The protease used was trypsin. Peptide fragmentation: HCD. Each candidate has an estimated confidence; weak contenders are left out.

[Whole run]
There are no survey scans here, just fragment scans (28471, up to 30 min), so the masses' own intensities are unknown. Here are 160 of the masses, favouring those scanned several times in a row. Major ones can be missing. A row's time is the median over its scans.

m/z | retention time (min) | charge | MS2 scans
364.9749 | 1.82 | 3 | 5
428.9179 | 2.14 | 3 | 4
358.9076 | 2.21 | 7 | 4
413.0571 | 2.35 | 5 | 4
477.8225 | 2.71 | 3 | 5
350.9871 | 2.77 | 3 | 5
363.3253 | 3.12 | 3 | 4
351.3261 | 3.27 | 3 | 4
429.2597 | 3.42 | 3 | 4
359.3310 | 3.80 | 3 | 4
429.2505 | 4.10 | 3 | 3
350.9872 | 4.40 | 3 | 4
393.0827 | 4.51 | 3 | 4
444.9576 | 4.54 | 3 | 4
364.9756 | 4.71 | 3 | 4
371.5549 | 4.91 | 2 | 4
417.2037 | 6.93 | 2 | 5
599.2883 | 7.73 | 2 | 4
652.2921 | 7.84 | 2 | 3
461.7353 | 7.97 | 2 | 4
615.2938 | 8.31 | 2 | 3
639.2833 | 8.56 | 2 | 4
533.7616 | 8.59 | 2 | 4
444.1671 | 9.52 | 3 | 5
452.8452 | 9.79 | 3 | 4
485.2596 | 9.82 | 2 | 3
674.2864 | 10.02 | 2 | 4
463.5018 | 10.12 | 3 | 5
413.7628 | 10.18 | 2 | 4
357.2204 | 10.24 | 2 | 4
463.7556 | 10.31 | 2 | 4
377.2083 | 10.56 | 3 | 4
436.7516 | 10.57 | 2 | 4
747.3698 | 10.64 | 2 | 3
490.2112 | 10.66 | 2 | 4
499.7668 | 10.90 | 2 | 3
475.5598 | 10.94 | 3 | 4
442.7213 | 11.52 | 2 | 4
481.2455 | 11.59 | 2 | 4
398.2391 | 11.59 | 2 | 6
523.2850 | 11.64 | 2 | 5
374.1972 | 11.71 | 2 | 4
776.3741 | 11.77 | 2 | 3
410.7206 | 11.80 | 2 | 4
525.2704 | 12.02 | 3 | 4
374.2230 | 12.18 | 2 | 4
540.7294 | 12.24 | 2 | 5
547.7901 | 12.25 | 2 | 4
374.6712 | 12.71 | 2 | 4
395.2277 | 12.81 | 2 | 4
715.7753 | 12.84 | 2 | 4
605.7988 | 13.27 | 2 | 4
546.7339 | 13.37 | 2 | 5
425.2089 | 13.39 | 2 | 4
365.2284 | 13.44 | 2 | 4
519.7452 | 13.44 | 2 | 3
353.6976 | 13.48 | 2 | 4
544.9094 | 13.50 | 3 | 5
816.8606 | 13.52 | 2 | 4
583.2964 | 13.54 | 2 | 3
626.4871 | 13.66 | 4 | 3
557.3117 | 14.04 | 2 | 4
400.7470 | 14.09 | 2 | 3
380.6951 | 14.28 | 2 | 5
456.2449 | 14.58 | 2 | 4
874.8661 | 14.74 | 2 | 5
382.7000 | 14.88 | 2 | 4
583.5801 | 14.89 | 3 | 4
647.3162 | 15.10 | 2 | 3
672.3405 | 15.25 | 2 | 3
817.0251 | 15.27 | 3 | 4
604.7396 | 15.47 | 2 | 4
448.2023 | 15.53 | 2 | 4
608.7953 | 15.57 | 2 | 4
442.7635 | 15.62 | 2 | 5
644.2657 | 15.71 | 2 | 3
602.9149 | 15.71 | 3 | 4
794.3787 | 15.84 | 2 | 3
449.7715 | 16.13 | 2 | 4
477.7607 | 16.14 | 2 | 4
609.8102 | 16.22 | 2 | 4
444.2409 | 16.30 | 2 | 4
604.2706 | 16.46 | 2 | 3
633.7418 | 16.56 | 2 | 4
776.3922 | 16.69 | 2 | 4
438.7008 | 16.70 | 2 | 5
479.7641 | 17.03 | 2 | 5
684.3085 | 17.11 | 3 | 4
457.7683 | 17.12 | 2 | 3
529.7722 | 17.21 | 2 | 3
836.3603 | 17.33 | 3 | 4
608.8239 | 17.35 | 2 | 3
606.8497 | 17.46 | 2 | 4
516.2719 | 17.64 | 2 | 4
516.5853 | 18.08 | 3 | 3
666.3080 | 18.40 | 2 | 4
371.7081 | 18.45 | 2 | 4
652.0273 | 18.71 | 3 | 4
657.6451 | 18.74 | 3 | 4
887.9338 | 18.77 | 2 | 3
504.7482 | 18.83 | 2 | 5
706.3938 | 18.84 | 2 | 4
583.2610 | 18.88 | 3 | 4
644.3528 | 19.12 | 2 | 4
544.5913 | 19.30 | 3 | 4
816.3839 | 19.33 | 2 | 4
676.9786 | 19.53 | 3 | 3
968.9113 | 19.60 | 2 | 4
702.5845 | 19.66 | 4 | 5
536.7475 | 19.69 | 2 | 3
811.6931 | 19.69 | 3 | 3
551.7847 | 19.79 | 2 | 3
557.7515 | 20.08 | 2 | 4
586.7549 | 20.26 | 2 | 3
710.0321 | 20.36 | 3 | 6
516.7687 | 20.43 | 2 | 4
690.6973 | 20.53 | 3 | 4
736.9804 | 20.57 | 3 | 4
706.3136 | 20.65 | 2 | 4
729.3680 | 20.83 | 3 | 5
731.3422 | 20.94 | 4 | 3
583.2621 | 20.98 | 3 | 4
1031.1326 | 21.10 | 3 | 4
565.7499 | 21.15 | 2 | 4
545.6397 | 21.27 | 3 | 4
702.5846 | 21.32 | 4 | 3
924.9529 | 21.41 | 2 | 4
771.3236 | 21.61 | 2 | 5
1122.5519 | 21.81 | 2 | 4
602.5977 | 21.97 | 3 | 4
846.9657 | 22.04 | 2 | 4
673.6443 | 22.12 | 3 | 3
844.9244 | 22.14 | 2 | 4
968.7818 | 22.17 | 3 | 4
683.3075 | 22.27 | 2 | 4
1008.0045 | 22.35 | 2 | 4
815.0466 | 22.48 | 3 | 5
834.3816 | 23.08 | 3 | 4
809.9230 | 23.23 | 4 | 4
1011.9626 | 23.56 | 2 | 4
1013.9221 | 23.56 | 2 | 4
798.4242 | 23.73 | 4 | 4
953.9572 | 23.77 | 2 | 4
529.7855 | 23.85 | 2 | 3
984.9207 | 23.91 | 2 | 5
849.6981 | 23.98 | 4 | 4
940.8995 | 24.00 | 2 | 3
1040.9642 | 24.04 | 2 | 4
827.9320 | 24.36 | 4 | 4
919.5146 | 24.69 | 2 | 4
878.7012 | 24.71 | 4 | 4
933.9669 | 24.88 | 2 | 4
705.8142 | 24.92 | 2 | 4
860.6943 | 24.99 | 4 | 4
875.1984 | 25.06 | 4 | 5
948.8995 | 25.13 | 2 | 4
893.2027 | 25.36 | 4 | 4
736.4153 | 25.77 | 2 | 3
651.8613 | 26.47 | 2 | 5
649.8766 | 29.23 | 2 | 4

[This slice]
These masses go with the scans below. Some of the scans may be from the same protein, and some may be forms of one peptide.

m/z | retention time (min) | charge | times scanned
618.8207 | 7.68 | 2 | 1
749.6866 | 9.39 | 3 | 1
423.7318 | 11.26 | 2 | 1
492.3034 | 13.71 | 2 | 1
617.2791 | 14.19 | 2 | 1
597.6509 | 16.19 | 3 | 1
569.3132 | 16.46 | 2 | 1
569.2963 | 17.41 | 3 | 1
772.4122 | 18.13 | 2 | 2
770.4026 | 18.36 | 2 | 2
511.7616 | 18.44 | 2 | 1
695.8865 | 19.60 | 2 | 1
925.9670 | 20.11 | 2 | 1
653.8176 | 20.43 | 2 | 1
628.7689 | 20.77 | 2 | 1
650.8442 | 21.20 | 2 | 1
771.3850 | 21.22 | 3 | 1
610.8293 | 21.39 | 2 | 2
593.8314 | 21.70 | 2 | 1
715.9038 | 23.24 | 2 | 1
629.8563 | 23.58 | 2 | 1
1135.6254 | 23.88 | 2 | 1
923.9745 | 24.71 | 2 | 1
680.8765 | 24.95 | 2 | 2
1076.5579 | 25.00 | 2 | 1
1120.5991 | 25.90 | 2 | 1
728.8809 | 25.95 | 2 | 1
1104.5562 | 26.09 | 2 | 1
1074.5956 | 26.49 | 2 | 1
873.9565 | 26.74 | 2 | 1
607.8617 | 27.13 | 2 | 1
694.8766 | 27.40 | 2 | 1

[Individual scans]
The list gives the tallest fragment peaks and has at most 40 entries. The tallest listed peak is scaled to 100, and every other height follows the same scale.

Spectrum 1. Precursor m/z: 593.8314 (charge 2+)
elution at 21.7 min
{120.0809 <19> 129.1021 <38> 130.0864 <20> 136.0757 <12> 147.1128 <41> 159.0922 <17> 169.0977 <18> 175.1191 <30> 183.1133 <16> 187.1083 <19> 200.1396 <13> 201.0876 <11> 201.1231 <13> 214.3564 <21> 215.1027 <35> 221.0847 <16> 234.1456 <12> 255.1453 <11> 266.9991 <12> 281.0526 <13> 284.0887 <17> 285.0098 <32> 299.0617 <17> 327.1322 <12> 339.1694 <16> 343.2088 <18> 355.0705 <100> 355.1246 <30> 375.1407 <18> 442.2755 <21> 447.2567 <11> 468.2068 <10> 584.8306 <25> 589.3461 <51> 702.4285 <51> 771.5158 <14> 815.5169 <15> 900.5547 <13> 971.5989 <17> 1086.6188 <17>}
Fragment matches: 175.1191 [y1 +R] | 343.2088 [y3 +AP] | 442.2755 [y4 +V] | 589.3461 [y5 +F] | 702.4285 [y6 +L] | 815.5169 [y7 +L] | 255.1453 [y2-NH3] | 284.0887 [b3-NH3] | 355.1246 [b4-NH3] | 468.2068 [b5-NH3] | 584.8306 [parent-H2O 2+] | 120.0809 [imm. F]
Candidates, best first:
1) QGDALLFVAPR [0.99]

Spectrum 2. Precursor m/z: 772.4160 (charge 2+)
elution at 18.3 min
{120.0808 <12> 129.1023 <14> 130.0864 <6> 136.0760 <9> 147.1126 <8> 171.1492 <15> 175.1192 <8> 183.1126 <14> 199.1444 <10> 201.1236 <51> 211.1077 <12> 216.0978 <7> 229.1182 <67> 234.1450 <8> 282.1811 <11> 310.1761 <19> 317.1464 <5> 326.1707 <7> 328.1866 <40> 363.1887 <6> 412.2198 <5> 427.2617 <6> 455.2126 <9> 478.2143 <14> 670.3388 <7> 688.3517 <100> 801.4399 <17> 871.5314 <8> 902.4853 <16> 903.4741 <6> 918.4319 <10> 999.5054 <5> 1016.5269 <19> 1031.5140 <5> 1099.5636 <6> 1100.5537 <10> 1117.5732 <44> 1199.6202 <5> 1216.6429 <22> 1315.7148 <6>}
Fragment matches: 147.1126 [y1 +K] | 234.1450 [y2 +S] | 363.1887 [y3 +E] | 478.2143 [y4 +D] | 688.3517 [y6 +PI] | 801.4399 [y7 +L] | 902.4853 [y8 +T] | 1016.5269 [y9 +N] | 1117.5732 [y10 +T] | 1216.6429 [y11 +V] | 1315.7148 [y12 +V] | 229.1182 [b2 +EV] | 328.1866 [b3 +V] | 129.1023 [y1-H2O] | 130.0864 [y1-NH3] | 670.3388 [y6-H2O] | 999.5054 [y9-NH3] | 1099.5636 [y10-H2O] | 1100.5537 [y10-NH3] | 1199.6202 [y11-NH3] | 211.1077 [b2-H2O] | 310.1761 [b3-H2O] | 201.1236 [a2] | 171.1492 [int VV-CO] | 199.1444 [int VV] | 216.0978 [int TN] | 317.1464 [int TNT] | 326.1707 [int PID] | 455.2126 [int PIDE]
Candidates, best first:
1) EVVVTNTLPIDESK [0.99]

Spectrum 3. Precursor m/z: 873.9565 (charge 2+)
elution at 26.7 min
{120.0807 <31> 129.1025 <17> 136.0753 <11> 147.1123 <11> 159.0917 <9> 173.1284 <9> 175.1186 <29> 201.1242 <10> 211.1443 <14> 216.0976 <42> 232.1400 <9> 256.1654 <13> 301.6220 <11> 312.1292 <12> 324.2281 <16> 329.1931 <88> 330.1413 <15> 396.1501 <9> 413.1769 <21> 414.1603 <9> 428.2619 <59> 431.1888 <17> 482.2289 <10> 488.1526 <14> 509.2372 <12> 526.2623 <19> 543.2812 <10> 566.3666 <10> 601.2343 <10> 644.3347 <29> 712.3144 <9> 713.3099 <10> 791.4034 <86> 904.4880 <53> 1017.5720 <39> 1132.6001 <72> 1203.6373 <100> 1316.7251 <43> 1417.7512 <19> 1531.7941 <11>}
Fragment matches: 175.1186 [y1 +R] | 232.1400 [y2 +G] | 329.1931 [y3 +P] | 428.2619 [y4 +V] | 644.3347 [y6 +TD] | 791.4034 [y7 +F] | 904.4880 [y8 +I] | 1017.5720 [y9 +L] | 1132.6001 [y10 +D] | 1203.6373 [y11 +A] | 1316.7251 [y12 +L] | 216.0976 [b2 +TN] | 330.1413 [b3 +N] | 431.1888 [b4 +T] | 312.1292 [b3-H2O] | 413.1769 [b4-H2O] | 414.1603 [b4-NH3] | 526.2623 [b5-H2O] | 713.3099 [b7-NH3] | 120.0807 [imm. F]
Candidates, best first:
1) TNNTLADLIFTDVPGR [0.99]

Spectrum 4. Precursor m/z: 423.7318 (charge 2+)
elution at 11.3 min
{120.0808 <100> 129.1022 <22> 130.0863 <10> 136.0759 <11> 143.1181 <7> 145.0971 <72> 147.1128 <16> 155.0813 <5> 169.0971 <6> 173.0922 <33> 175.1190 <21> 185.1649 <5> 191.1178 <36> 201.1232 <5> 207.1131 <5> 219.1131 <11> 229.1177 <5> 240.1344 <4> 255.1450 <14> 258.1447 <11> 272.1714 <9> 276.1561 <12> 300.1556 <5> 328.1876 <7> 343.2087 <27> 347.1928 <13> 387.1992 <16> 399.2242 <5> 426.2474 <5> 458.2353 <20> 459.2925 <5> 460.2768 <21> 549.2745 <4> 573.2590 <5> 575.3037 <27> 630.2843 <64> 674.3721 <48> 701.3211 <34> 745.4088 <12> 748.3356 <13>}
Fragment matches: 147.1128 [y1 +K] | 276.1561 [y2 +E] | 347.1928 [y3 +A] | 460.2768 [y4 +L] | 575.3037 [y5 +D] | 674.3721 [y6 +V] | 745.4088 [y7 +A] | 173.0922 [b2 +TA] | 129.1022 [y1-H2O] | 130.0863 [y1-NH3] | 258.1447 [y2-H2O] | 155.0813 [b2-H2O] | 145.0971 [a2] | 300.1556 [int DLA] | 328.1876 [int VDL] | 399.2242 [int AVDL]
Candidates, best first:
1) TAVDLAEK [0.99]

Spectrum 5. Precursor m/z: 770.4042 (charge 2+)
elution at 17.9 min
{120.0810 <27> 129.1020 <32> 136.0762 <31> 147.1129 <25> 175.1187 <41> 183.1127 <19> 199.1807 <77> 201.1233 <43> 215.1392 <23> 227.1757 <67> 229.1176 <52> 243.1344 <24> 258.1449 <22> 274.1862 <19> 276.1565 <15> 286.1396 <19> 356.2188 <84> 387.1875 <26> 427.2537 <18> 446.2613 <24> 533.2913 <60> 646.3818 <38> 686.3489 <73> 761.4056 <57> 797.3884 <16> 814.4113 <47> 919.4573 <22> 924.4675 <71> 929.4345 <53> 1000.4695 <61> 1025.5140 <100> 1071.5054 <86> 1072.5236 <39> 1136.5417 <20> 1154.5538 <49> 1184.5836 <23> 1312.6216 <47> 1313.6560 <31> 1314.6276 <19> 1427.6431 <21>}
Fragment matches: 175.1187 [y1 +R] | 274.1862 [y2 +V] | 686.3489 [y6] | 814.4113 [y7 +Q] | 929.4345 [y8 +D] | 1000.4695 [y9 +A] | 1071.5054 [y10 +A] | 1184.5836 [y11 +I] | 227.1757 [b2 +LI] | 356.2188 [b3 +E] | 797.3884 [y7-NH3] | 199.1807 [a2] | 761.4056 [parent-H2O 2+] | 201.1233 [int EV-CO] | 215.1392 [int IE-CO] | 229.1176 [int EV] | 243.1344 [int IE] | 427.2537 [int IEIA]
Candidates, best first:
1) LIEIAADQPADEVR [0.99]

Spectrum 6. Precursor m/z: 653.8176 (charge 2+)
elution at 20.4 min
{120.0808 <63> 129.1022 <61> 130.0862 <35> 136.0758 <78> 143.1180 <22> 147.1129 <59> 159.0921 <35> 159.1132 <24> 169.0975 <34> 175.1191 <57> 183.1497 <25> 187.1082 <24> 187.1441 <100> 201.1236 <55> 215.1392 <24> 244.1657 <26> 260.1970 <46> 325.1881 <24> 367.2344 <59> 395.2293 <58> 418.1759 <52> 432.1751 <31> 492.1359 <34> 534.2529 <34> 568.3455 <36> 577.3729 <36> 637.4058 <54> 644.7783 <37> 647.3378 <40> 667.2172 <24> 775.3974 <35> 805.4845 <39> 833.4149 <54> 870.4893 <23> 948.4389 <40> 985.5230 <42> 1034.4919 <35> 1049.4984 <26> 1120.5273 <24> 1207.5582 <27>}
Fragment matches: 175.1191 [y1 +R] | 534.2529 [y4 +TEE] | 647.3378 [y5 +L] | 833.4149 [y6 +W] | 948.4389 [y7 +D] | 1049.4984 [y8 +T] | 1120.5273 [y9 +A] | 1207.5582 [y10 +S] | 187.1082 [b2 +VS] | 169.0975 [b2-H2O] | 159.1132 [a2] | 159.0921 [imm. W]
Candidates, best first:
1) VSATDWLTEER [0.99]

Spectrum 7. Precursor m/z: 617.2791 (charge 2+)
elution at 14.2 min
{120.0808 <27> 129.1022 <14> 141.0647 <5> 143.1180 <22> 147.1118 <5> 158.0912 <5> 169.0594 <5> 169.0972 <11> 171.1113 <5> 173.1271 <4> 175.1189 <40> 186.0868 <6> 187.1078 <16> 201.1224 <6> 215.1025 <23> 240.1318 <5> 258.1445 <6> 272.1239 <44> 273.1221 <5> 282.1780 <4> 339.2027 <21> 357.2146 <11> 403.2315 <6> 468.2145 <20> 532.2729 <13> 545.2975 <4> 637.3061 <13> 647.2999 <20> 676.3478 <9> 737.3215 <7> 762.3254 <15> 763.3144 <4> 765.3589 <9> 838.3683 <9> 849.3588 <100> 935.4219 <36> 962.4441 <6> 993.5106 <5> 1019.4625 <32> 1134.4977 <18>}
Fragment matches: 175.1189 [y1 +R] | 403.2315 [y3 +ID] | 532.2729 [y4 +E] | 647.2999 [y5 +D] | 762.3254 [y6 +D] | 849.3588 [y7 +S] | 962.4441 [y8 +I] | 1019.4625 [y9 +G] | 1134.4977 [y10 +D] | 215.1025 [b2 +VD] | 272.1239 [b3 +G] | 158.0912 [y1-NH3] | 273.1221 [y2-NH3] | 187.1078 [a2] | 143.1180 [int GI-CO] | 171.1113 [int GI] | 173.1271 [int IS-CO] | 201.1224 [int IS] | 258.1445 [int GIS]
Candidates, best first:
1) VDGISDDEIDR [0.90]

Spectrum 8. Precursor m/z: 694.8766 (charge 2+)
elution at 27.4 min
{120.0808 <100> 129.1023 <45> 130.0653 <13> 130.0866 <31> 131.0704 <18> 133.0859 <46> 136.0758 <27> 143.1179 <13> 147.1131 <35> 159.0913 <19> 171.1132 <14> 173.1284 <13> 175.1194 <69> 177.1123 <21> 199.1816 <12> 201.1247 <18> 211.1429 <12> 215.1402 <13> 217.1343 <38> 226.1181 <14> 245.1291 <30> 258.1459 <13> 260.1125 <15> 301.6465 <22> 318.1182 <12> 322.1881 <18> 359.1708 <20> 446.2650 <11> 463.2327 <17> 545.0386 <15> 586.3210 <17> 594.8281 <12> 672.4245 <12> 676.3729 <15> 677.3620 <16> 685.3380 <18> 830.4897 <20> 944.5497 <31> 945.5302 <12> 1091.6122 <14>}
Fragment matches: 147.1131 [y1 +K] | 446.2650 [y4 +DAL] | 672.4245 [y6 +LL] | 830.4897 [y8 +SA] | 944.5497 [y9 +N] | 1091.6122 [y10 +F] | 594.8281 [y11 2+ +P] | 129.1023 [y1-H2O] | 130.0866 [y1-NH3] | 586.3210 [y11-NH3 2+] | 359.1708 [int PFN] | 120.0808 [imm. F]
Candidates, best first:
1) (ac)-SAPFNSALLDALK [0.99]

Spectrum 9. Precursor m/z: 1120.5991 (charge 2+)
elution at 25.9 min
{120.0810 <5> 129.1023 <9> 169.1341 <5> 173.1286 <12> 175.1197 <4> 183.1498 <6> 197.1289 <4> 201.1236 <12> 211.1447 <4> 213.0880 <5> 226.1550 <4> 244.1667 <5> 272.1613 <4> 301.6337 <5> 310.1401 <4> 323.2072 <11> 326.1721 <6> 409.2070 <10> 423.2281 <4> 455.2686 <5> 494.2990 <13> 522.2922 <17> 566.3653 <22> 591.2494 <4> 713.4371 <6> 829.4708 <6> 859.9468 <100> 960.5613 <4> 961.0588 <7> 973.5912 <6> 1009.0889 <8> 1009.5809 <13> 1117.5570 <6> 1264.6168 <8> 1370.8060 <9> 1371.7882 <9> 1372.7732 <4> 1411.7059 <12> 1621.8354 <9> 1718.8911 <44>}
Fragment matches: 175.1197 [y1 +R] | 1117.5570 [y13] | 1264.6168 [y14 +F] | 1621.8354 [y17 +PIF] | 1718.8911 [y18 +P] | 859.9468 [y18 2+] | 211.1447 [b2 +IP] | 326.1721 [b3 +D] | 423.2281 [b4 +P] | 522.2922 [b5 +V] | 829.4708 [b8 +PPI] | 1411.7059 [b14] | 183.1498 [a2] | 494.2990 [a5] | 169.1341 [int PV-CO] | 173.1286 [int TV-CO] | 197.1289 [int PV] | 201.1236 [int TV] | 213.0880 [int PD] | 272.1613 [int TVA] | 310.1401 [int PDP] | 409.2070 [int PDPV] | 455.2686 [int PPIF] | 120.0810 [imm. F]
Candidates, best first:
1) IPDPVPPIFFGGSSPAAGTVASR [0.90]

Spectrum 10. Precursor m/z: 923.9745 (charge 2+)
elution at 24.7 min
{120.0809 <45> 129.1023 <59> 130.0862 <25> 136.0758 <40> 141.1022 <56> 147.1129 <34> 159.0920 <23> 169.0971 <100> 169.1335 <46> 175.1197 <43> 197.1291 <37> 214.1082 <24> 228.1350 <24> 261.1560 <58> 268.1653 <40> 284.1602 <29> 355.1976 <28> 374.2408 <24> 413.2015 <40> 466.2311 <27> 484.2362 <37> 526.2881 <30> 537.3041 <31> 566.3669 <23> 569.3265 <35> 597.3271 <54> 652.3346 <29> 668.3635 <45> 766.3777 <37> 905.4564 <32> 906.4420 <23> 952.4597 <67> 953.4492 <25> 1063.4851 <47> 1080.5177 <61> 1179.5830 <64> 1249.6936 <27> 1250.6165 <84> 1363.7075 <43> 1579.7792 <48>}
Fragment matches: 147.1129 [y1 +K] | 261.1560 [y2 +N] | 374.2408 [y3 +L] | 537.3041 [y4 +Y] | 652.3346 [y5 +D] | 766.3777 [y6 +N] | 952.4597 [y7 +W] | 1080.5177 [y8 +Q] | 1179.5830 [y9 +V] | 1250.6165 [y10 +A] | 1363.7075 [y11 +L] | 1579.7792 [y13 +SE] | 169.0971 [b2 +AP] | 268.1653 [b3 +V] | 355.1976 [b4 +S] | 484.2362 [b5 +E] | 597.3271 [b6 +L] | 668.3635 [b7 +A] | 129.1023 [y1-H2O] | 130.0862 [y1-NH3] | 1063.4851 [y8-NH3] | 466.2311 [b5-H2O] | 141.1022 [a2] | 569.3265 [a6] | 169.1335 [int PV-CO] | 197.1291 [int PV] | 228.1350 [int VQ] | 284.1602 [int PVS] | 413.2015 [int PVSE] | 526.2881 [int PVSEL] | 136.0758 [imm. Y] | 159.0920 [imm. W]
Candidates, best first:
1) APVSELAVQWNDYLNK [0.99]

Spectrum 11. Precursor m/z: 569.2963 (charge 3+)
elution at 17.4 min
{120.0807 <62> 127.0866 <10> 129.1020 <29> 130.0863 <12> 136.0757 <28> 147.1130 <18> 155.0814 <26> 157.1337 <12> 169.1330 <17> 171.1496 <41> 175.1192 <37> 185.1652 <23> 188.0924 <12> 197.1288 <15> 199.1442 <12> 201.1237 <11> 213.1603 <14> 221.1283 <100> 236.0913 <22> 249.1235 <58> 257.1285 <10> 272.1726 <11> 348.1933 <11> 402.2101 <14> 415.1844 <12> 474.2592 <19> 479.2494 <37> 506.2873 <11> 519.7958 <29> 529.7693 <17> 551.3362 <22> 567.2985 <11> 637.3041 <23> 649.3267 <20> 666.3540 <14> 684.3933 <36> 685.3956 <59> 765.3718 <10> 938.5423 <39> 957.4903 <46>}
Fragment matches: 175.1192 [y1 +R] | 567.2985 [y4 +QYT] | 666.3540 [y5 +V] | 402.2101 [y6 2+ +H] | 957.4903 [y8 +PG] | 479.2494 [y8 2+] | 529.7693 [y9 2+ +T] | 249.1235 [b2 +TF] | 348.1933 [b3 +V] | 649.3267 [y5-NH3] | 221.1283 [a2] | 127.0866 [int PG-CO] | 155.0814 [int PG] | 185.1652 [int VL-CO] | 213.1603 [int VL] | 120.0807 [imm. F] | 136.0757 [imm. Y]
Candidates, best first:
1) TFVLADTPGHVQYTR selected as M+1 [0.99]

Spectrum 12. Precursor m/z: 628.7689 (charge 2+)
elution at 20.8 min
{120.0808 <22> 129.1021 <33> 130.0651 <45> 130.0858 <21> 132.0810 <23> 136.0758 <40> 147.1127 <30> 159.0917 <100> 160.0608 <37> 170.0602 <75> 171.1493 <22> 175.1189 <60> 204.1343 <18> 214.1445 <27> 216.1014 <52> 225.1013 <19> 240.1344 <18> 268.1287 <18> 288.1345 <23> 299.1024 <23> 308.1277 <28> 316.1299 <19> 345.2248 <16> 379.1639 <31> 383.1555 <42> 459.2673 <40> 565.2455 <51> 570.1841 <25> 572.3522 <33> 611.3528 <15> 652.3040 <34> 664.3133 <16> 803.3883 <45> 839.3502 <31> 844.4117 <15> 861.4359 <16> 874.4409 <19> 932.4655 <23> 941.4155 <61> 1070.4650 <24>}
Fragment matches: 147.1127 [y1 +K] | 308.1277 [y2 +C[+58.0055]] | 379.1639 [y3 +A] | 565.2455 [y4 +W] | 664.3133 [y5 +V] | 941.4155 [y8 +GGY] | 1070.4650 [y9 +E] | 316.1299 [b2 +WE] | 129.1021 [y1-H2O] | 130.0858 [y1-NH3] | 288.1345 [a2] | 136.0758 [imm. Y] | 159.0917 [imm. W]
Candidates, best first:
1) WEGGYVWAC[+58.0055]K [0.90]

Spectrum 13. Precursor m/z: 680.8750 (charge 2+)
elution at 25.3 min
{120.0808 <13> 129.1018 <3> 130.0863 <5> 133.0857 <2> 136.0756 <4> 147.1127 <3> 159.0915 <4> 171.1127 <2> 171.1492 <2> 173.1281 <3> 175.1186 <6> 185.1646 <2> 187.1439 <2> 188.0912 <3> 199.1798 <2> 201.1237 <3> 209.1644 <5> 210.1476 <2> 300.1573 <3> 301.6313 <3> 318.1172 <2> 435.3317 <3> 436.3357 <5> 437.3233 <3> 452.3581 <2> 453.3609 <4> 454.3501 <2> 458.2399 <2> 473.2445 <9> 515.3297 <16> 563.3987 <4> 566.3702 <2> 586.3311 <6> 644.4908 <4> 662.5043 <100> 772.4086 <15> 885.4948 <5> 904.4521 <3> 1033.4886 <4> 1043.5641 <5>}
Fragment matches: 175.1186 [y1 +R] | 473.2445 [y5] | 586.3311 [y6 +I] | 772.4086 [y7 +W] | 885.4948 [y8 +I] | 1043.5641 [y10 +GT] | 171.1127 [b2 +LG] | 458.2399 [b5-H2O] | 120.0808 [imm. F] | 159.0915 [imm. W]
Candidates, best first:
1) LGFGTIWIGGSPR [0.99]

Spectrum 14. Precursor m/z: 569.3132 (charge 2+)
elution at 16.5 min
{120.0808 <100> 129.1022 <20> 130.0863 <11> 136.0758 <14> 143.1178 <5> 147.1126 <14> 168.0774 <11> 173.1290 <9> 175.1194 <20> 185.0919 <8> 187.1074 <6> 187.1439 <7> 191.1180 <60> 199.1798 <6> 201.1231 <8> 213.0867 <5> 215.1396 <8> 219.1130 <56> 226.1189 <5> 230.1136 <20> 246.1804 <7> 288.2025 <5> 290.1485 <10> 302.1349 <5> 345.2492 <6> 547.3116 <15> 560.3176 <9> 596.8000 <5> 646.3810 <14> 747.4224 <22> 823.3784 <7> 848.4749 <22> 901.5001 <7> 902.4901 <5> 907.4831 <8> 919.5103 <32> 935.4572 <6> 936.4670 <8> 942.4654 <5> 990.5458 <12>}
Fragment matches: 147.1126 [y1 +K] | 246.1804 [y2 +V] | 345.2492 [y3 +V] | 547.3116 [y5 +SD] | 646.3810 [y6 +V] | 747.4224 [y7 +T] | 848.4749 [y8 +T] | 919.5103 [y9 +A] | 990.5458 [y10 +A] | 219.1130 [b2 +FA] | 290.1485 [b3 +A] | 129.1022 [y1-H2O] | 130.0863 [y1-NH3] | 901.5001 [y9-H2O] | 902.4901 [y9-NH3] | 191.1180 [a2] | 173.1290 [int TV-CO] | 187.1074 [int VS] | 201.1231 [int TV] | 302.1349 [int VSD] | 120.0808 [imm. F]
Candidates, best first:
1) FAATTVSDVVK [0.99]

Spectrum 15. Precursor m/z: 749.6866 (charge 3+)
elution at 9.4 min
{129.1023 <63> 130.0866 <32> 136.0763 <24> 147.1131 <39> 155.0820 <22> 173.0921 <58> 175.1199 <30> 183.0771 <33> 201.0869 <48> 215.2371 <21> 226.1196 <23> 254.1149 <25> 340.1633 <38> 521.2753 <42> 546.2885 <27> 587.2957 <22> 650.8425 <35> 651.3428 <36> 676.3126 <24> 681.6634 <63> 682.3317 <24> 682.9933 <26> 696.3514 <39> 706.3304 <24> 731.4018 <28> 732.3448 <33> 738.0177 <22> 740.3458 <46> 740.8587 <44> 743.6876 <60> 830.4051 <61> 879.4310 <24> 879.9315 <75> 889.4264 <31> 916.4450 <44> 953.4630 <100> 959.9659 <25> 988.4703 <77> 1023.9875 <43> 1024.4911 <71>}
Fragment matches: 147.1131 [y1 +K] | 546.2885 [y5] | 731.4018 [y7 +GK] | 830.4051 [y15 2+] | 916.4450 [y17 2+ +AT] | 959.9659 [y18 2+ +S] | 988.4703 [y19 2+ +G] | 1023.9875 [y20 2+ +A] | 682.9933 [y20 3+] | 201.0869 [b2 +EA] | 129.1023 [y1-H2O] | 130.0866 [y1-NH3] | 183.0771 [b2-H2O] | 254.1149 [b3-H2O] | 173.0921 [a2] | 743.6876 [parent-H2O 3+] | 1024.4911 [y20 2+ isotope]
Candidates, best first:
1) EAAGSATGDRDLENEGKGDQVK [0.90]

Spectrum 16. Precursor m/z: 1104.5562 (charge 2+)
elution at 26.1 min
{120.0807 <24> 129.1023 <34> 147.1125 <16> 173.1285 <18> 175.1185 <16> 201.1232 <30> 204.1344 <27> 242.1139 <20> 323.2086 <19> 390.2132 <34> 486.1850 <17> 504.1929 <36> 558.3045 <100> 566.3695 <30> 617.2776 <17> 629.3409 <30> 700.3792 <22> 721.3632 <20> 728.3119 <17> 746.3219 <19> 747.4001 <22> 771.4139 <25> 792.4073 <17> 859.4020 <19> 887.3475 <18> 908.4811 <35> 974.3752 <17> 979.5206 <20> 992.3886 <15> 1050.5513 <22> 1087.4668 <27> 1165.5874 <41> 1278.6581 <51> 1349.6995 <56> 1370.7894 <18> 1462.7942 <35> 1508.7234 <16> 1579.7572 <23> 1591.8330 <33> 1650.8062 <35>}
Fragment matches: 147.1125 [y1 +K] | 204.1344 [y2 +G] | 390.2132 [y3 +W] | 558.3045 [y5 +PA] | 629.3409 [y6 +A] | 700.3792 [y7 +A] | 771.4139 [y8 +A] | 908.4811 [y9 +H] | 979.5206 [y10 +A] | 1050.5513 [y11 +A] | 1165.5874 [y12 +D] | 1278.6581 [y13 +L] | 1349.6995 [y14 +A] | 1462.7942 [y15 +L] | 1591.8330 [y16 +E] | 504.1929 [b5] | 617.2776 [b6 +I] | 746.3219 [b7 +E] | 859.4020 [b8 +L] | 1508.7234 [b15] | 1579.7572 [b16 +A] | 1650.8062 [b17 +A] | 129.1023 [y1-H2O] | 242.1139 [b3-H2O] | 486.1850 [b5-H2O] | 728.3119 [b7-H2O]
Candidates, best first:
1) STAEDIELALDAAHAAAPAWGK [0.99]

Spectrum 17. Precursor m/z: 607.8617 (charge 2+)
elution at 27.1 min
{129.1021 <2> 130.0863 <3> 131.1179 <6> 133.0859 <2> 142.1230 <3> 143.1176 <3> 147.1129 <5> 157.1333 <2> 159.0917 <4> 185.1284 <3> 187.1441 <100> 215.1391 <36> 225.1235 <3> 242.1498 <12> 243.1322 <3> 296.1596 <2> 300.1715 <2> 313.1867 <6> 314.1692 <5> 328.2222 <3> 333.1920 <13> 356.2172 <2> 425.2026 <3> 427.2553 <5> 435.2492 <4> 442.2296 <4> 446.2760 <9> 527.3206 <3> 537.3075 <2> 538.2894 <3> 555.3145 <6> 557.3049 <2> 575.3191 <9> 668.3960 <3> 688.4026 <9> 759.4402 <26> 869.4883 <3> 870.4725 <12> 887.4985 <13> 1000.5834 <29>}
Fragment matches: 147.1129 [y1 +K] | 333.1920 [y2 +W] | 446.2760 [y3 +L] | 575.3191 [y4 +E] | 688.4026 [y5 +I] | 759.4402 [y6 +A] | 887.4985 [y7 +Q] | 1000.5834 [y8 +L] | 215.1391 [b2 +TI] | 328.2222 [b3 +L] | 527.3206 [b5 +QA] | 129.1021 [y1-H2O] | 130.0863 [y1-NH3] | 557.3049 [y4-H2O] | 869.4883 [y7-H2O] | 870.4725 [y7-NH3] | 435.2492 [y7-H2O 2+] | 187.1441 [a2] | 157.1333 [int AI-CO] | 185.1284 [int AI] | 225.1235 [int IE-H2O] | 242.1498 [int LQ] | 243.1322 [int IE] | 296.1596 [int AIE-H2O] | 300.1715 [int LW] | 313.1867 [int LQA] | 314.1692 [int AIE] | 356.2172 [int IEL] | 427.2553 [int AIEL] | 442.2296 [int QAIE] | 159.0917 [imm. W]
Candidates, best first:
1) TILQAIELWK [0.99]

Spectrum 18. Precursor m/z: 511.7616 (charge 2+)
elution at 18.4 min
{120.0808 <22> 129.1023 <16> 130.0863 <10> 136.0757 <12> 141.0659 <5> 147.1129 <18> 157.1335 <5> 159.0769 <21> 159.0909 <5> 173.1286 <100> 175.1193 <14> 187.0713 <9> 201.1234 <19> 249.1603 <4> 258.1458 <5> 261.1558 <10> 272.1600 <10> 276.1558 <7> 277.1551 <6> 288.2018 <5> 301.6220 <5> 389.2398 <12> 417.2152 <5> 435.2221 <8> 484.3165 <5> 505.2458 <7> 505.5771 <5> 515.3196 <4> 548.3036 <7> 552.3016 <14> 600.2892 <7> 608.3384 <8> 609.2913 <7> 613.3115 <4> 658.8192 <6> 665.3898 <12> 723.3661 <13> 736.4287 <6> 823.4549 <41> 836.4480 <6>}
Fragment matches: 147.1129 [y1 +K] | 261.1558 [y2 +N] | 608.3384 [y5 +TFV] | 723.3661 [y6 +D] | 836.4480 [y7 +L] | 187.0713 [b2 +DA] | 129.1023 [y1-H2O] | 130.0863 [y1-NH3] | 159.0769 [a2] | 272.1600 [a3] | 120.0808 [imm. F]
Candidates, best first:
1) DALDTFVNK [0.99]

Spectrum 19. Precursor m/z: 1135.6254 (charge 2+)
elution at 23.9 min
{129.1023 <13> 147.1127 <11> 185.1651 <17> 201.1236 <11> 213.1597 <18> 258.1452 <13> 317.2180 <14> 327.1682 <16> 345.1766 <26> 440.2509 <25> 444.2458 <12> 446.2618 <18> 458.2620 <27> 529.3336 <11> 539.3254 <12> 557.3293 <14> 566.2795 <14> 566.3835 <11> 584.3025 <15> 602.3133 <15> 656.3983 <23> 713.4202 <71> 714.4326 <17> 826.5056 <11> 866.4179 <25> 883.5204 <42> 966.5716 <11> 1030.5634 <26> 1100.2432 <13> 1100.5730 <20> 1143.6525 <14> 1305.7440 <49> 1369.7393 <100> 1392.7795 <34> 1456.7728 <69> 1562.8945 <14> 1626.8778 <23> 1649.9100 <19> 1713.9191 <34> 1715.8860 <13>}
Fragment matches: 147.1127 [y1 +K] | 317.2180 [y3 +AV] | 446.2618 [y4 +E] | 656.3983 [y6 +PI] | 713.4202 [y7 +G] | 826.5056 [y8 +L] | 883.5204 [y9 +G] | 1030.5634 [y10 +M(ox)] | 1143.6525 [y11 +I] | 1369.7393 [y13 +PE] | 1456.7728 [y14 +S] | 1626.8778 [y16 +GL] | 1713.9191 [y17 +S] | 213.1597 [b2 +IV] | 458.2620 [b5 +STG] | 557.3293 [b6 +V] | 129.1023 [y1-H2O] | 1305.7440 [y13-CH4SO] | 1392.7795 [y14-CH4SO] | 1649.9100 [y17-CH4SO] | 440.2509 [b5-H2O] | 185.1651 [a2] | 529.3336 [a6] | 201.1236 [int LS] | 258.1452 [int TGV] | 345.1766 [int VSTG]
Candidates, best first:
1) IVSTGVSGLSPEIM(ox)GLGPIEAVK [0.99]

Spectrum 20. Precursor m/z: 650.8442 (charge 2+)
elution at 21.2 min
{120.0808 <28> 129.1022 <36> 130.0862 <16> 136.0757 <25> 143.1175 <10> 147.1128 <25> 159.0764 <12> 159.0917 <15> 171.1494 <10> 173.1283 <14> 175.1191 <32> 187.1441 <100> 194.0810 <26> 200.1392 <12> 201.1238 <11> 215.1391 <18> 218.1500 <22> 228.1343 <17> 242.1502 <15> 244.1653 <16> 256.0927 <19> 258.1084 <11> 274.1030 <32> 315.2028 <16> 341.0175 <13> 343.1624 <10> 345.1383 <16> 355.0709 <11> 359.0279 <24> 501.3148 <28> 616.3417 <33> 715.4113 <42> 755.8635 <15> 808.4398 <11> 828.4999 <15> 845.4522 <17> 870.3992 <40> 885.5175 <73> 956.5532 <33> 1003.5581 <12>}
Fragment matches: 175.1191 [y1 +R] | 501.3148 [y5] | 616.3417 [y6 +D] | 715.4113 [y7 +V] | 828.4999 [y8 +L] | 885.5175 [y9 +G] | 956.5532 [y10 +A] | 159.0764 [b2 +AS] | 274.1030 [b3 +D] | 345.1383 [b4 +A] | 256.0927 [b3-H2O] | 242.1502 [int AGL] | 258.1084 [int DAA]
Candidates, best first:
1) ASDAAGLVDAALAR [0.99]

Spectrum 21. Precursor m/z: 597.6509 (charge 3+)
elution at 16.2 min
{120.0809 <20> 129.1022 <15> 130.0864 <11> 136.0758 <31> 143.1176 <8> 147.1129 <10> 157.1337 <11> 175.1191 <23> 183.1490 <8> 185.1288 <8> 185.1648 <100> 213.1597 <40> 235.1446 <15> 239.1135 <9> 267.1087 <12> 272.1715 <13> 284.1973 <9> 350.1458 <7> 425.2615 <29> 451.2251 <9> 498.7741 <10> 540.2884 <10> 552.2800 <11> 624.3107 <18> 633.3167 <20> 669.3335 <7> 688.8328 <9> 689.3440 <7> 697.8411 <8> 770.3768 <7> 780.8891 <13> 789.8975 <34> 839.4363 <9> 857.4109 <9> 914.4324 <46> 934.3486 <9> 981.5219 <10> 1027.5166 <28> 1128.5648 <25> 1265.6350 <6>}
Fragment matches: 175.1191 [y1 +R] | 425.2615 [y3 +HL] | 540.2884 [y4 +D] | 669.3335 [y5 +E] | 770.3768 [y6 +T] | 857.4109 [y7 +S] | 914.4324 [y8 +G] | 1027.5166 [y9 +L] | 1128.5648 [y10 +T] | 1265.6350 [y11 +H] | 633.3167 [y11 2+] | 697.8411 [y12 2+ +E] | 789.8975 [y14 2+ +AI] | 839.4363 [y15 2+ +V] | 213.1597 [b2 +LV] | 284.1973 [b3 +A] | 624.3107 [y11-H2O 2+] | 688.8328 [y12-H2O 2+] | 780.8891 [y14-H2O 2+] | 185.1648 [a2] | 157.1337 [int AI-CO] | 185.1288 [int AI] | 239.1135 [int HT] | 267.1087 [int EH]
Candidates, best first:
1) LVAIEHTLGSTEDHLR [0.99]

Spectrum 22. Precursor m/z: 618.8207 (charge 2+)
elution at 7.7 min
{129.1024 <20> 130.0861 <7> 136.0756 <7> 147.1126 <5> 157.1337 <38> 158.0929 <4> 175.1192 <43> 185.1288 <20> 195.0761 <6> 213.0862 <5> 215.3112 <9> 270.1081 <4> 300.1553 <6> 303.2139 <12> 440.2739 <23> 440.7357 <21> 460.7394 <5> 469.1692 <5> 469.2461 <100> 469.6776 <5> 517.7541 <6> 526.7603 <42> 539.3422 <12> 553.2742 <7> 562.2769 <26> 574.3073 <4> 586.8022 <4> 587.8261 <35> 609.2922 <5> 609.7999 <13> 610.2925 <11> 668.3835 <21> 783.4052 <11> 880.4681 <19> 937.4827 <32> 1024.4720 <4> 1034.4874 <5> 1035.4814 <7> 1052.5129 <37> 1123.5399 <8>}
Fragment matches: 175.1192 [y1 +R] | 303.2139 [y2 +K] | 440.2739 [y3 +H] | 539.3422 [y4 +V] | 668.3835 [y5 +E] | 783.4052 [y6 +D] | 880.4681 [y7 +P] | 440.7357 [y7 2+] | 937.4827 [y8 +G] | 469.2461 [y8 2+] | 1052.5129 [y9 +D] | 526.7603 [y9 2+] | 1123.5399 [y10 +A] | 562.2769 [y10 2+] | 185.1288 [b2 +LA] | 300.1553 [b3 +D] | 158.0929 [y1-NH3] | 1035.4814 [y9-NH3] | 517.7541 [y9-H2O 2+] | 553.2742 [y10-H2O 2+] | 157.1337 [a2] | 213.0862 [int PD] | 270.1081 [int DGP]
Candidates, best first:
1) LADGPDEVHKR [0.99]

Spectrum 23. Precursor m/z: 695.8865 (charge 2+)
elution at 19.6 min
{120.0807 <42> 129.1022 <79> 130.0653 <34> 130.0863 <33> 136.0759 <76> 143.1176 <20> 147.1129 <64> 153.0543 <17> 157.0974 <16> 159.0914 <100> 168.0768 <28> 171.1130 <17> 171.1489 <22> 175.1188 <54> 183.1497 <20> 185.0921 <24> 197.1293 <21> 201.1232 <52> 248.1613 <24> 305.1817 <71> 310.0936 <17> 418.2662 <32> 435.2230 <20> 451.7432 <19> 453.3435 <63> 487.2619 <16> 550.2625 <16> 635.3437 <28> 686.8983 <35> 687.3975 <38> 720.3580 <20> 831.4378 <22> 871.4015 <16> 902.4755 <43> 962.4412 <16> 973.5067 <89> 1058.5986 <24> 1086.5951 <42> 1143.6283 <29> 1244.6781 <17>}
Fragment matches: 147.1129 [y1 +K] | 248.1613 [y2 +T] | 305.1817 [y3 +G] | 418.2662 [y4 +I] | 831.4378 [b7] | 902.4755 [b8 +A] | 451.7432 [b8 2+] | 973.5067 [b9 +A] | 487.2619 [b9 2+] | 1086.5951 [b10 +I] | 1143.6283 [b11 +G] | 1244.6781 [b12 +T] | 129.1022 [y1-H2O] | 130.0863 [y1-NH3] | 1058.5986 [a10] | 120.0807 [imm. F]
Candidates, best first:
1) AFRDEVIAAIGTK [0.99]

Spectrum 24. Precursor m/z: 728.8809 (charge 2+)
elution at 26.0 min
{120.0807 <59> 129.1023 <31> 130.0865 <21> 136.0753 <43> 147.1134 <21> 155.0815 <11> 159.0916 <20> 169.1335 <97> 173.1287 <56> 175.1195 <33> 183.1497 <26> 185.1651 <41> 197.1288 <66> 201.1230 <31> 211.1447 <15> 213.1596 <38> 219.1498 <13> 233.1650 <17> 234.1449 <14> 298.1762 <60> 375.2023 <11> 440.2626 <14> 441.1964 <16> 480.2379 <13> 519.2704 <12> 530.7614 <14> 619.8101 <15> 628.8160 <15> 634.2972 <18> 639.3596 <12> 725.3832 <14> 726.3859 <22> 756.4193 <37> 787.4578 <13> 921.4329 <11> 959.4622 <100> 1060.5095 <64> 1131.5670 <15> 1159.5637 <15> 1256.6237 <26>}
Fragment matches: 147.1134 [y1 +K] | 519.2704 [y3 +WW] | 634.2972 [y4 +D] | 959.4622 [y7 +PLD] | 480.2379 [y7 2+] | 1060.5095 [y8 +T] | 530.7614 [y8 2+] | 1159.5637 [y9 +V] | 1256.6237 [y10 +P] | 628.8160 [y10 2+] | 201.1230 [b2 +TV] | 298.1762 [b3 +P] | 129.1023 [y1-H2O] | 130.0865 [y1-NH3] | 619.8101 [y10-H2O 2+] | 173.1287 [a2] | 169.1335 [int VP-CO] | 183.1497 [int PL-CO] | 197.1288 [int VP] | 211.1447 [int PL] | 441.1964 [int PLDD] | 159.0916 [imm. W]
Candidates, best first:
1) TVPVTPLDDWWK [0.99]

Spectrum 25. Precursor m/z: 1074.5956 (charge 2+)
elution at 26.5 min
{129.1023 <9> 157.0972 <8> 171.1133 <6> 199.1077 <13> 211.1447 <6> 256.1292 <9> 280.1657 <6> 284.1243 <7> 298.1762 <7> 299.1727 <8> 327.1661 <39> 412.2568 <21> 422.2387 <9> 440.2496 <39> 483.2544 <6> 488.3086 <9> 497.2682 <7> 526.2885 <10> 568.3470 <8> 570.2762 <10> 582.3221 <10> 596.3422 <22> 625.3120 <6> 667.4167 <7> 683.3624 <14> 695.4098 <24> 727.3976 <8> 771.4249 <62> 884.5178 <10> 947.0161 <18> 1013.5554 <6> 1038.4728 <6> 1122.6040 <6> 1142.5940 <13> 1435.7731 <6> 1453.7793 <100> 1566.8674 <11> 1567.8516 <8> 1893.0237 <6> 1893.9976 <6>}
Fragment matches: 488.3086 [y4] | 771.4249 [y7 +PAD] | 884.5178 [y8 +I] | 1013.5554 [y9 +E] | 1142.5940 [y10 +E] | 1453.7793 [y13 +PTI] | 727.3976 [y13 2+] | 1566.8674 [y14 +L] | 1893.0237 [y18] | 947.0161 [y18 2+] | 157.0972 [b2 +GV] | 582.3221 [b7] | 695.4098 [b8 +L] | 1435.7731 [y13-H2O] | 129.1023 [a2] | 667.4167 [a8] | 171.1133 [int PT-CO] | 199.1077 [int PT] | 211.1447 [int LP] | 256.1292 [int PTG] | 280.1657 [int VPT-H2O] | 284.1243 [int PAD] | 298.1762 [int VPT] | 327.1661 [int PTGA] | 440.2496 [int PTGAL] | 570.2762 [int PTIEE] | 683.3624 [int PTIEEI]
Candidates, best first:
1) GVVPTGALPTIEEIPADLVEK [0.90]

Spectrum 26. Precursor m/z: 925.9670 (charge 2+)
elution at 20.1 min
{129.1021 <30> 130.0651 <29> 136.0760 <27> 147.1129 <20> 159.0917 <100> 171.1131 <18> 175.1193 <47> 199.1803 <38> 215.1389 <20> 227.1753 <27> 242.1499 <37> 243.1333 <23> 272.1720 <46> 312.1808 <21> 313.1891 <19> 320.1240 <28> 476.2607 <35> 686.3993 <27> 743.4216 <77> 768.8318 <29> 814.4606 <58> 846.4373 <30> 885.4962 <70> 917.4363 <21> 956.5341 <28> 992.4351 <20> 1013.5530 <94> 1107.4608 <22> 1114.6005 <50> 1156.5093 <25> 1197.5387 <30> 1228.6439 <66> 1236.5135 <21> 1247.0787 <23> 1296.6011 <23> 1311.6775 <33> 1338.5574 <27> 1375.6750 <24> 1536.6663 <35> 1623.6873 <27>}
Fragment matches: 175.1193 [y1 +R] | 272.1720 [y2 +P] | 476.2607 [y4 +GF] | 686.3993 [y6 +PL] | 743.4216 [y7 +G] | 814.4606 [y8 +A] | 885.4962 [y9 +A] | 956.5341 [y10 +A] | 1013.5530 [y11 +G] | 1114.6005 [y12 +T] | 1228.6439 [y13 +N] | 242.1499 [b3 +IAG] | 313.1891 [b4 +A] | 1375.6750 [b15] | 1311.6775 [y14-CH4SO] | 171.1131 [int LG] | 136.0760 [imm. Y]
Candidates, best first:
1) IAGAYM(ox)NTGAAAGPLGFPR [0.99]

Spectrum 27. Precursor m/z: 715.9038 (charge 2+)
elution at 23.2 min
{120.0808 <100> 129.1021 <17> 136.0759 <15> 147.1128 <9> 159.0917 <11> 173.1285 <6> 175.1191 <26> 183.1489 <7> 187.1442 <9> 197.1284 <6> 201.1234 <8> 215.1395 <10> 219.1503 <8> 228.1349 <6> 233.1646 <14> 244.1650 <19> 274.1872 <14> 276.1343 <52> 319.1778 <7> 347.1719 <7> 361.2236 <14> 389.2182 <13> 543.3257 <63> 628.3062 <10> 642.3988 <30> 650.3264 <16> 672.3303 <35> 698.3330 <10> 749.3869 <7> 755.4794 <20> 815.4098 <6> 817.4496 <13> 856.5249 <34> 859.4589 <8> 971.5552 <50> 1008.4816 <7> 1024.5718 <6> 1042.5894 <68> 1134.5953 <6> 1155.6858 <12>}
Fragment matches: 175.1191 [y1 +R] | 543.3257 [y5] | 642.3988 [y6 +V] | 755.4794 [y7 +L] | 856.5249 [y8 +T] | 971.5552 [y9 +D] | 1042.5894 [y10 +A] | 276.1343 [b3 +AGF] | 389.2182 [b4 +I] | 1024.5718 [y10-H2O] | 361.2236 [a4] | 187.1442 [int TL-CO] | 197.1284 [int VP] | 215.1395 [int TL] | 120.0808 [imm. F]
Candidates, best first:
1) AGFIADTLVPVATR [0.99]

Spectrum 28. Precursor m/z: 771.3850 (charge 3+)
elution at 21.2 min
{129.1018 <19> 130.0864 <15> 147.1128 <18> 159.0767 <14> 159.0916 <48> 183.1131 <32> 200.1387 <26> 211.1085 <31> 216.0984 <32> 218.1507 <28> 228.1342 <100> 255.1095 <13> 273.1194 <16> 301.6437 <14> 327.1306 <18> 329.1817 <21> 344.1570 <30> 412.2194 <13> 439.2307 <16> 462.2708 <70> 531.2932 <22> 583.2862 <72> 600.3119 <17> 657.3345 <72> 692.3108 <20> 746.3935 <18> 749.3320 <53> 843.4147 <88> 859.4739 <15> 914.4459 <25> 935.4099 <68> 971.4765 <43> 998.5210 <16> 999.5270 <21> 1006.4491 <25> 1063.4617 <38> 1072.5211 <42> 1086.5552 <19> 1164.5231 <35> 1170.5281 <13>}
Fragment matches: 147.1128 [y1 +K] | 1170.5281 [y11] | 746.3935 [b8] | 859.4739 [b9 +I] | 129.1018 [y1-H2O] | 130.0864 [y1-NH3] | 657.3345 [b13-NH3 2+] | 159.0916 [imm. W]
Candidates, best first:
1) GHVPGAINIPWSTTANEDGTFK [0.60]
2) another sequence or form [0.40]

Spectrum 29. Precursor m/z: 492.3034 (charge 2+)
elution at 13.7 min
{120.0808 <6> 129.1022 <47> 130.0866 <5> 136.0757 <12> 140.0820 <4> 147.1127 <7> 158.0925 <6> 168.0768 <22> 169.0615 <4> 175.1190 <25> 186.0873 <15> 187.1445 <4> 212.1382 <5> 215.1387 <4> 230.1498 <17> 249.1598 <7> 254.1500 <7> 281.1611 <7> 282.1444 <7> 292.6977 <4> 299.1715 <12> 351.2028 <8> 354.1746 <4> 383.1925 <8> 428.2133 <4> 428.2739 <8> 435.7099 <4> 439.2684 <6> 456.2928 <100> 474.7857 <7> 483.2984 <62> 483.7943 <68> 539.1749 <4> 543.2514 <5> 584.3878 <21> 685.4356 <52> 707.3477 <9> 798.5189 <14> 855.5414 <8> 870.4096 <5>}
Fragment matches: 175.1190 [y1 +R] | 685.4356 [y7] | 798.5189 [y8 +L] | 855.5414 [y9 +G] | 428.2739 [y9 2+] | 186.0873 [b3 +AGG] | 299.1715 [b4 +L] | 168.0768 [b3-H2O] | 281.1611 [b4-H2O] | 158.0925 [a3] | 483.7943 [parent-NH3 2+]
Candidates, best first:
1) AGGLALAAALR [0.99]

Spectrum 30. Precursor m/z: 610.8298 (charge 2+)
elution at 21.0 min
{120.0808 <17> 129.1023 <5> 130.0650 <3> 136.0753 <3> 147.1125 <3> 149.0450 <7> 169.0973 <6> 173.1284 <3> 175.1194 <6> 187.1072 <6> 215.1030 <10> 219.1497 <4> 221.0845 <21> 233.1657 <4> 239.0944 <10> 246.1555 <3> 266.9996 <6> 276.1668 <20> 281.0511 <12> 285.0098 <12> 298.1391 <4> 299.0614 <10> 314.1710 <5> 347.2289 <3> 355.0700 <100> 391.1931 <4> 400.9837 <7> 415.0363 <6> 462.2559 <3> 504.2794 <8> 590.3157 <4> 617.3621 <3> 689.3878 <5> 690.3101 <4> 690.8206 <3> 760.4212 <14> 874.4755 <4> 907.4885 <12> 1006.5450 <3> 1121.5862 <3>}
Fragment matches: 147.1125 [y1 +K] | 347.2289 [y3 +SL] | 462.2559 [y4 +D] | 590.3157 [y5 +Q] | 689.3878 [y6 +V] | 760.4212 [y7 +A] | 907.4885 [y8 +F] | 1121.5862 [y10 +DV] | 215.1030 [b2 +VD] | 314.1710 [b3 +V] | 129.1023 [y1-H2O] | 187.1072 [a2] | 120.0808 [imm. F]
Candidates, best first:
1) VDVFAVQDSLK [0.99]

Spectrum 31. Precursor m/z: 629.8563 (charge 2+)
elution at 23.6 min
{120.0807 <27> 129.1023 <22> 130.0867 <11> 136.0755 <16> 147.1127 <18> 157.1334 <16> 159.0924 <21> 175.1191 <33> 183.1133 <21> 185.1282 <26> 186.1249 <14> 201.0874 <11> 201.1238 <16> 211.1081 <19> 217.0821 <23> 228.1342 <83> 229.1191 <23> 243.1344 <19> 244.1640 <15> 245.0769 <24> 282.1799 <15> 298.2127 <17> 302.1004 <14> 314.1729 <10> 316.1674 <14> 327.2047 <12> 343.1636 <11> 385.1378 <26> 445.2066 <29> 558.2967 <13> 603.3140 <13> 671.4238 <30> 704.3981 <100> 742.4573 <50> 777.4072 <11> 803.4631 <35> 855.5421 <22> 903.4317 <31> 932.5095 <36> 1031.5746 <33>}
Fragment matches: 147.1127 [y1 +K] | 704.3981 [y6] | 803.4631 [y7 +V] | 932.5095 [y8 +E] | 1031.5746 [y9 +V] | 228.1342 [b2 +IN] | 327.2047 [b3 +V] | 129.1023 [y1-H2O] | 130.0867 [y1-NH3] | 211.1081 [b2-NH3] | 314.1729 [int AEL] | 316.1674 [int PFA] | 343.1636 [int NVE] | 445.2066 [int PFAE] | 120.0807 [imm. F]
Candidates, best first:
1) INVEVPFAELK [0.99]

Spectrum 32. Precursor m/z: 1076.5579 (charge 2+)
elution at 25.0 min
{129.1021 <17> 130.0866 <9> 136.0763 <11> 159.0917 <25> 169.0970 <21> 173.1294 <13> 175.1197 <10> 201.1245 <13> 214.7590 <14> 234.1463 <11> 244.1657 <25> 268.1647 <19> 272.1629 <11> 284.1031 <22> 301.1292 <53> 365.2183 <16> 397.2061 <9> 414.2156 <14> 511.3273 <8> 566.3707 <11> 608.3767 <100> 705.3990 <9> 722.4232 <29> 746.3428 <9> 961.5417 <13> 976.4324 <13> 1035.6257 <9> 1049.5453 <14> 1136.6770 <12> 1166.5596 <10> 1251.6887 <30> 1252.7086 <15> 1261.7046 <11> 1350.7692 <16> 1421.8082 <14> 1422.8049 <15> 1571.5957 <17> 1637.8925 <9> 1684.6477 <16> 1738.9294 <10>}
Fragment matches: 244.1657 [y2 +PK] | 511.3273 [y5 +PGL] | 608.3767 [y6 +P] | 722.4232 [y7 +N] | 1035.6257 [y10 +SLI] | 1136.6770 [y11 +T] | 1251.6887 [y12 +D] | 1350.7692 [y13 +V] | 1421.8082 [y14 +A] | 1637.8925 [y16 +SE] | 1738.9294 [y17 +T] | 301.1292 [b2 +WN] | 414.2156 [b3 +I] | 129.1021 [y1-H2O] | 130.0866 [y1-NH3] | 705.3990 [y7-NH3] | 284.1031 [b2-NH3] | 173.1294 [int SL-CO] | 201.1245 [int SL] | 268.1647 [int PGL] | 365.2183 [int PPGL] | 159.0917 [imm. W] | 1422.8049 [y14 isotope]
Candidates, best first:
1) WNITSEAVDTSLINPPGLPK [0.90]

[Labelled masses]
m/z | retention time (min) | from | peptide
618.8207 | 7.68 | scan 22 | LADGPDEVHKR
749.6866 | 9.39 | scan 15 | EAAGSATGDRDLENEGKGDQVK
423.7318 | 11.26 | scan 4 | TAVDLAEK
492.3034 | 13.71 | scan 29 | AGGLALAAALR
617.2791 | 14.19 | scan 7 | VDGISDDEIDR
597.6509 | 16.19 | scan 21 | LVAIEHTLGSTEDHLR
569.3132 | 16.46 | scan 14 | FAATTVSDVVK
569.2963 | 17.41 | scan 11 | TFVLADTPGHVQYTR selected as M+1
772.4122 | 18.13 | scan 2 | EVVVTNTLPIDESK
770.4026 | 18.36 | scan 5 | LIEIAADQPADEVR
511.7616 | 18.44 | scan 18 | DALDTFVNK
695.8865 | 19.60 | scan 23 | AFRDEVIAAIGTK
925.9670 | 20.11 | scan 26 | IAGAYM(ox)NTGAAAGPLGFPR
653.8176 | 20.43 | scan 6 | VSATDWLTEER
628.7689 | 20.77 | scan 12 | WEGGYVWAC[+58.0055]K
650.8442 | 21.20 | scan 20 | ASDAAGLVDAALAR
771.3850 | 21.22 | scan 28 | GHVPGAINIPWSTTANEDGTFK (uncertain)
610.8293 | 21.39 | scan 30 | VDVFAVQDSLK
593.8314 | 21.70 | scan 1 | QGDALLFVAPR
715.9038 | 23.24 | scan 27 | AGFIADTLVPVATR
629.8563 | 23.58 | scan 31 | INVEVPFAELK
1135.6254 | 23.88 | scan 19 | IVSTGVSGLSPEIM(ox)GLGPIEAVK
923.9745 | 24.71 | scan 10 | APVSELAVQWNDYLNK
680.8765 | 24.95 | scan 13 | LGFGTIWIGGSPR
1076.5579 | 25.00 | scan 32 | WNITSEAVDTSLINPPGLPK
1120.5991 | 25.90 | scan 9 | IPDPVPPIFFGGSSPAAGTVASR
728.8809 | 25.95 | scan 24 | TVPVTPLDDWWK
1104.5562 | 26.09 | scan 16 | STAEDIELALDAAHAAAPAWGK
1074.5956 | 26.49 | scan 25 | GVVPTGALPTIEEIPADLVEK
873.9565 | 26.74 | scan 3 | TNNTLADLIFTDVPGR
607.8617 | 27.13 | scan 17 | TILQAIELWK
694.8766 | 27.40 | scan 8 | (ac)-SAPFNSALLDALK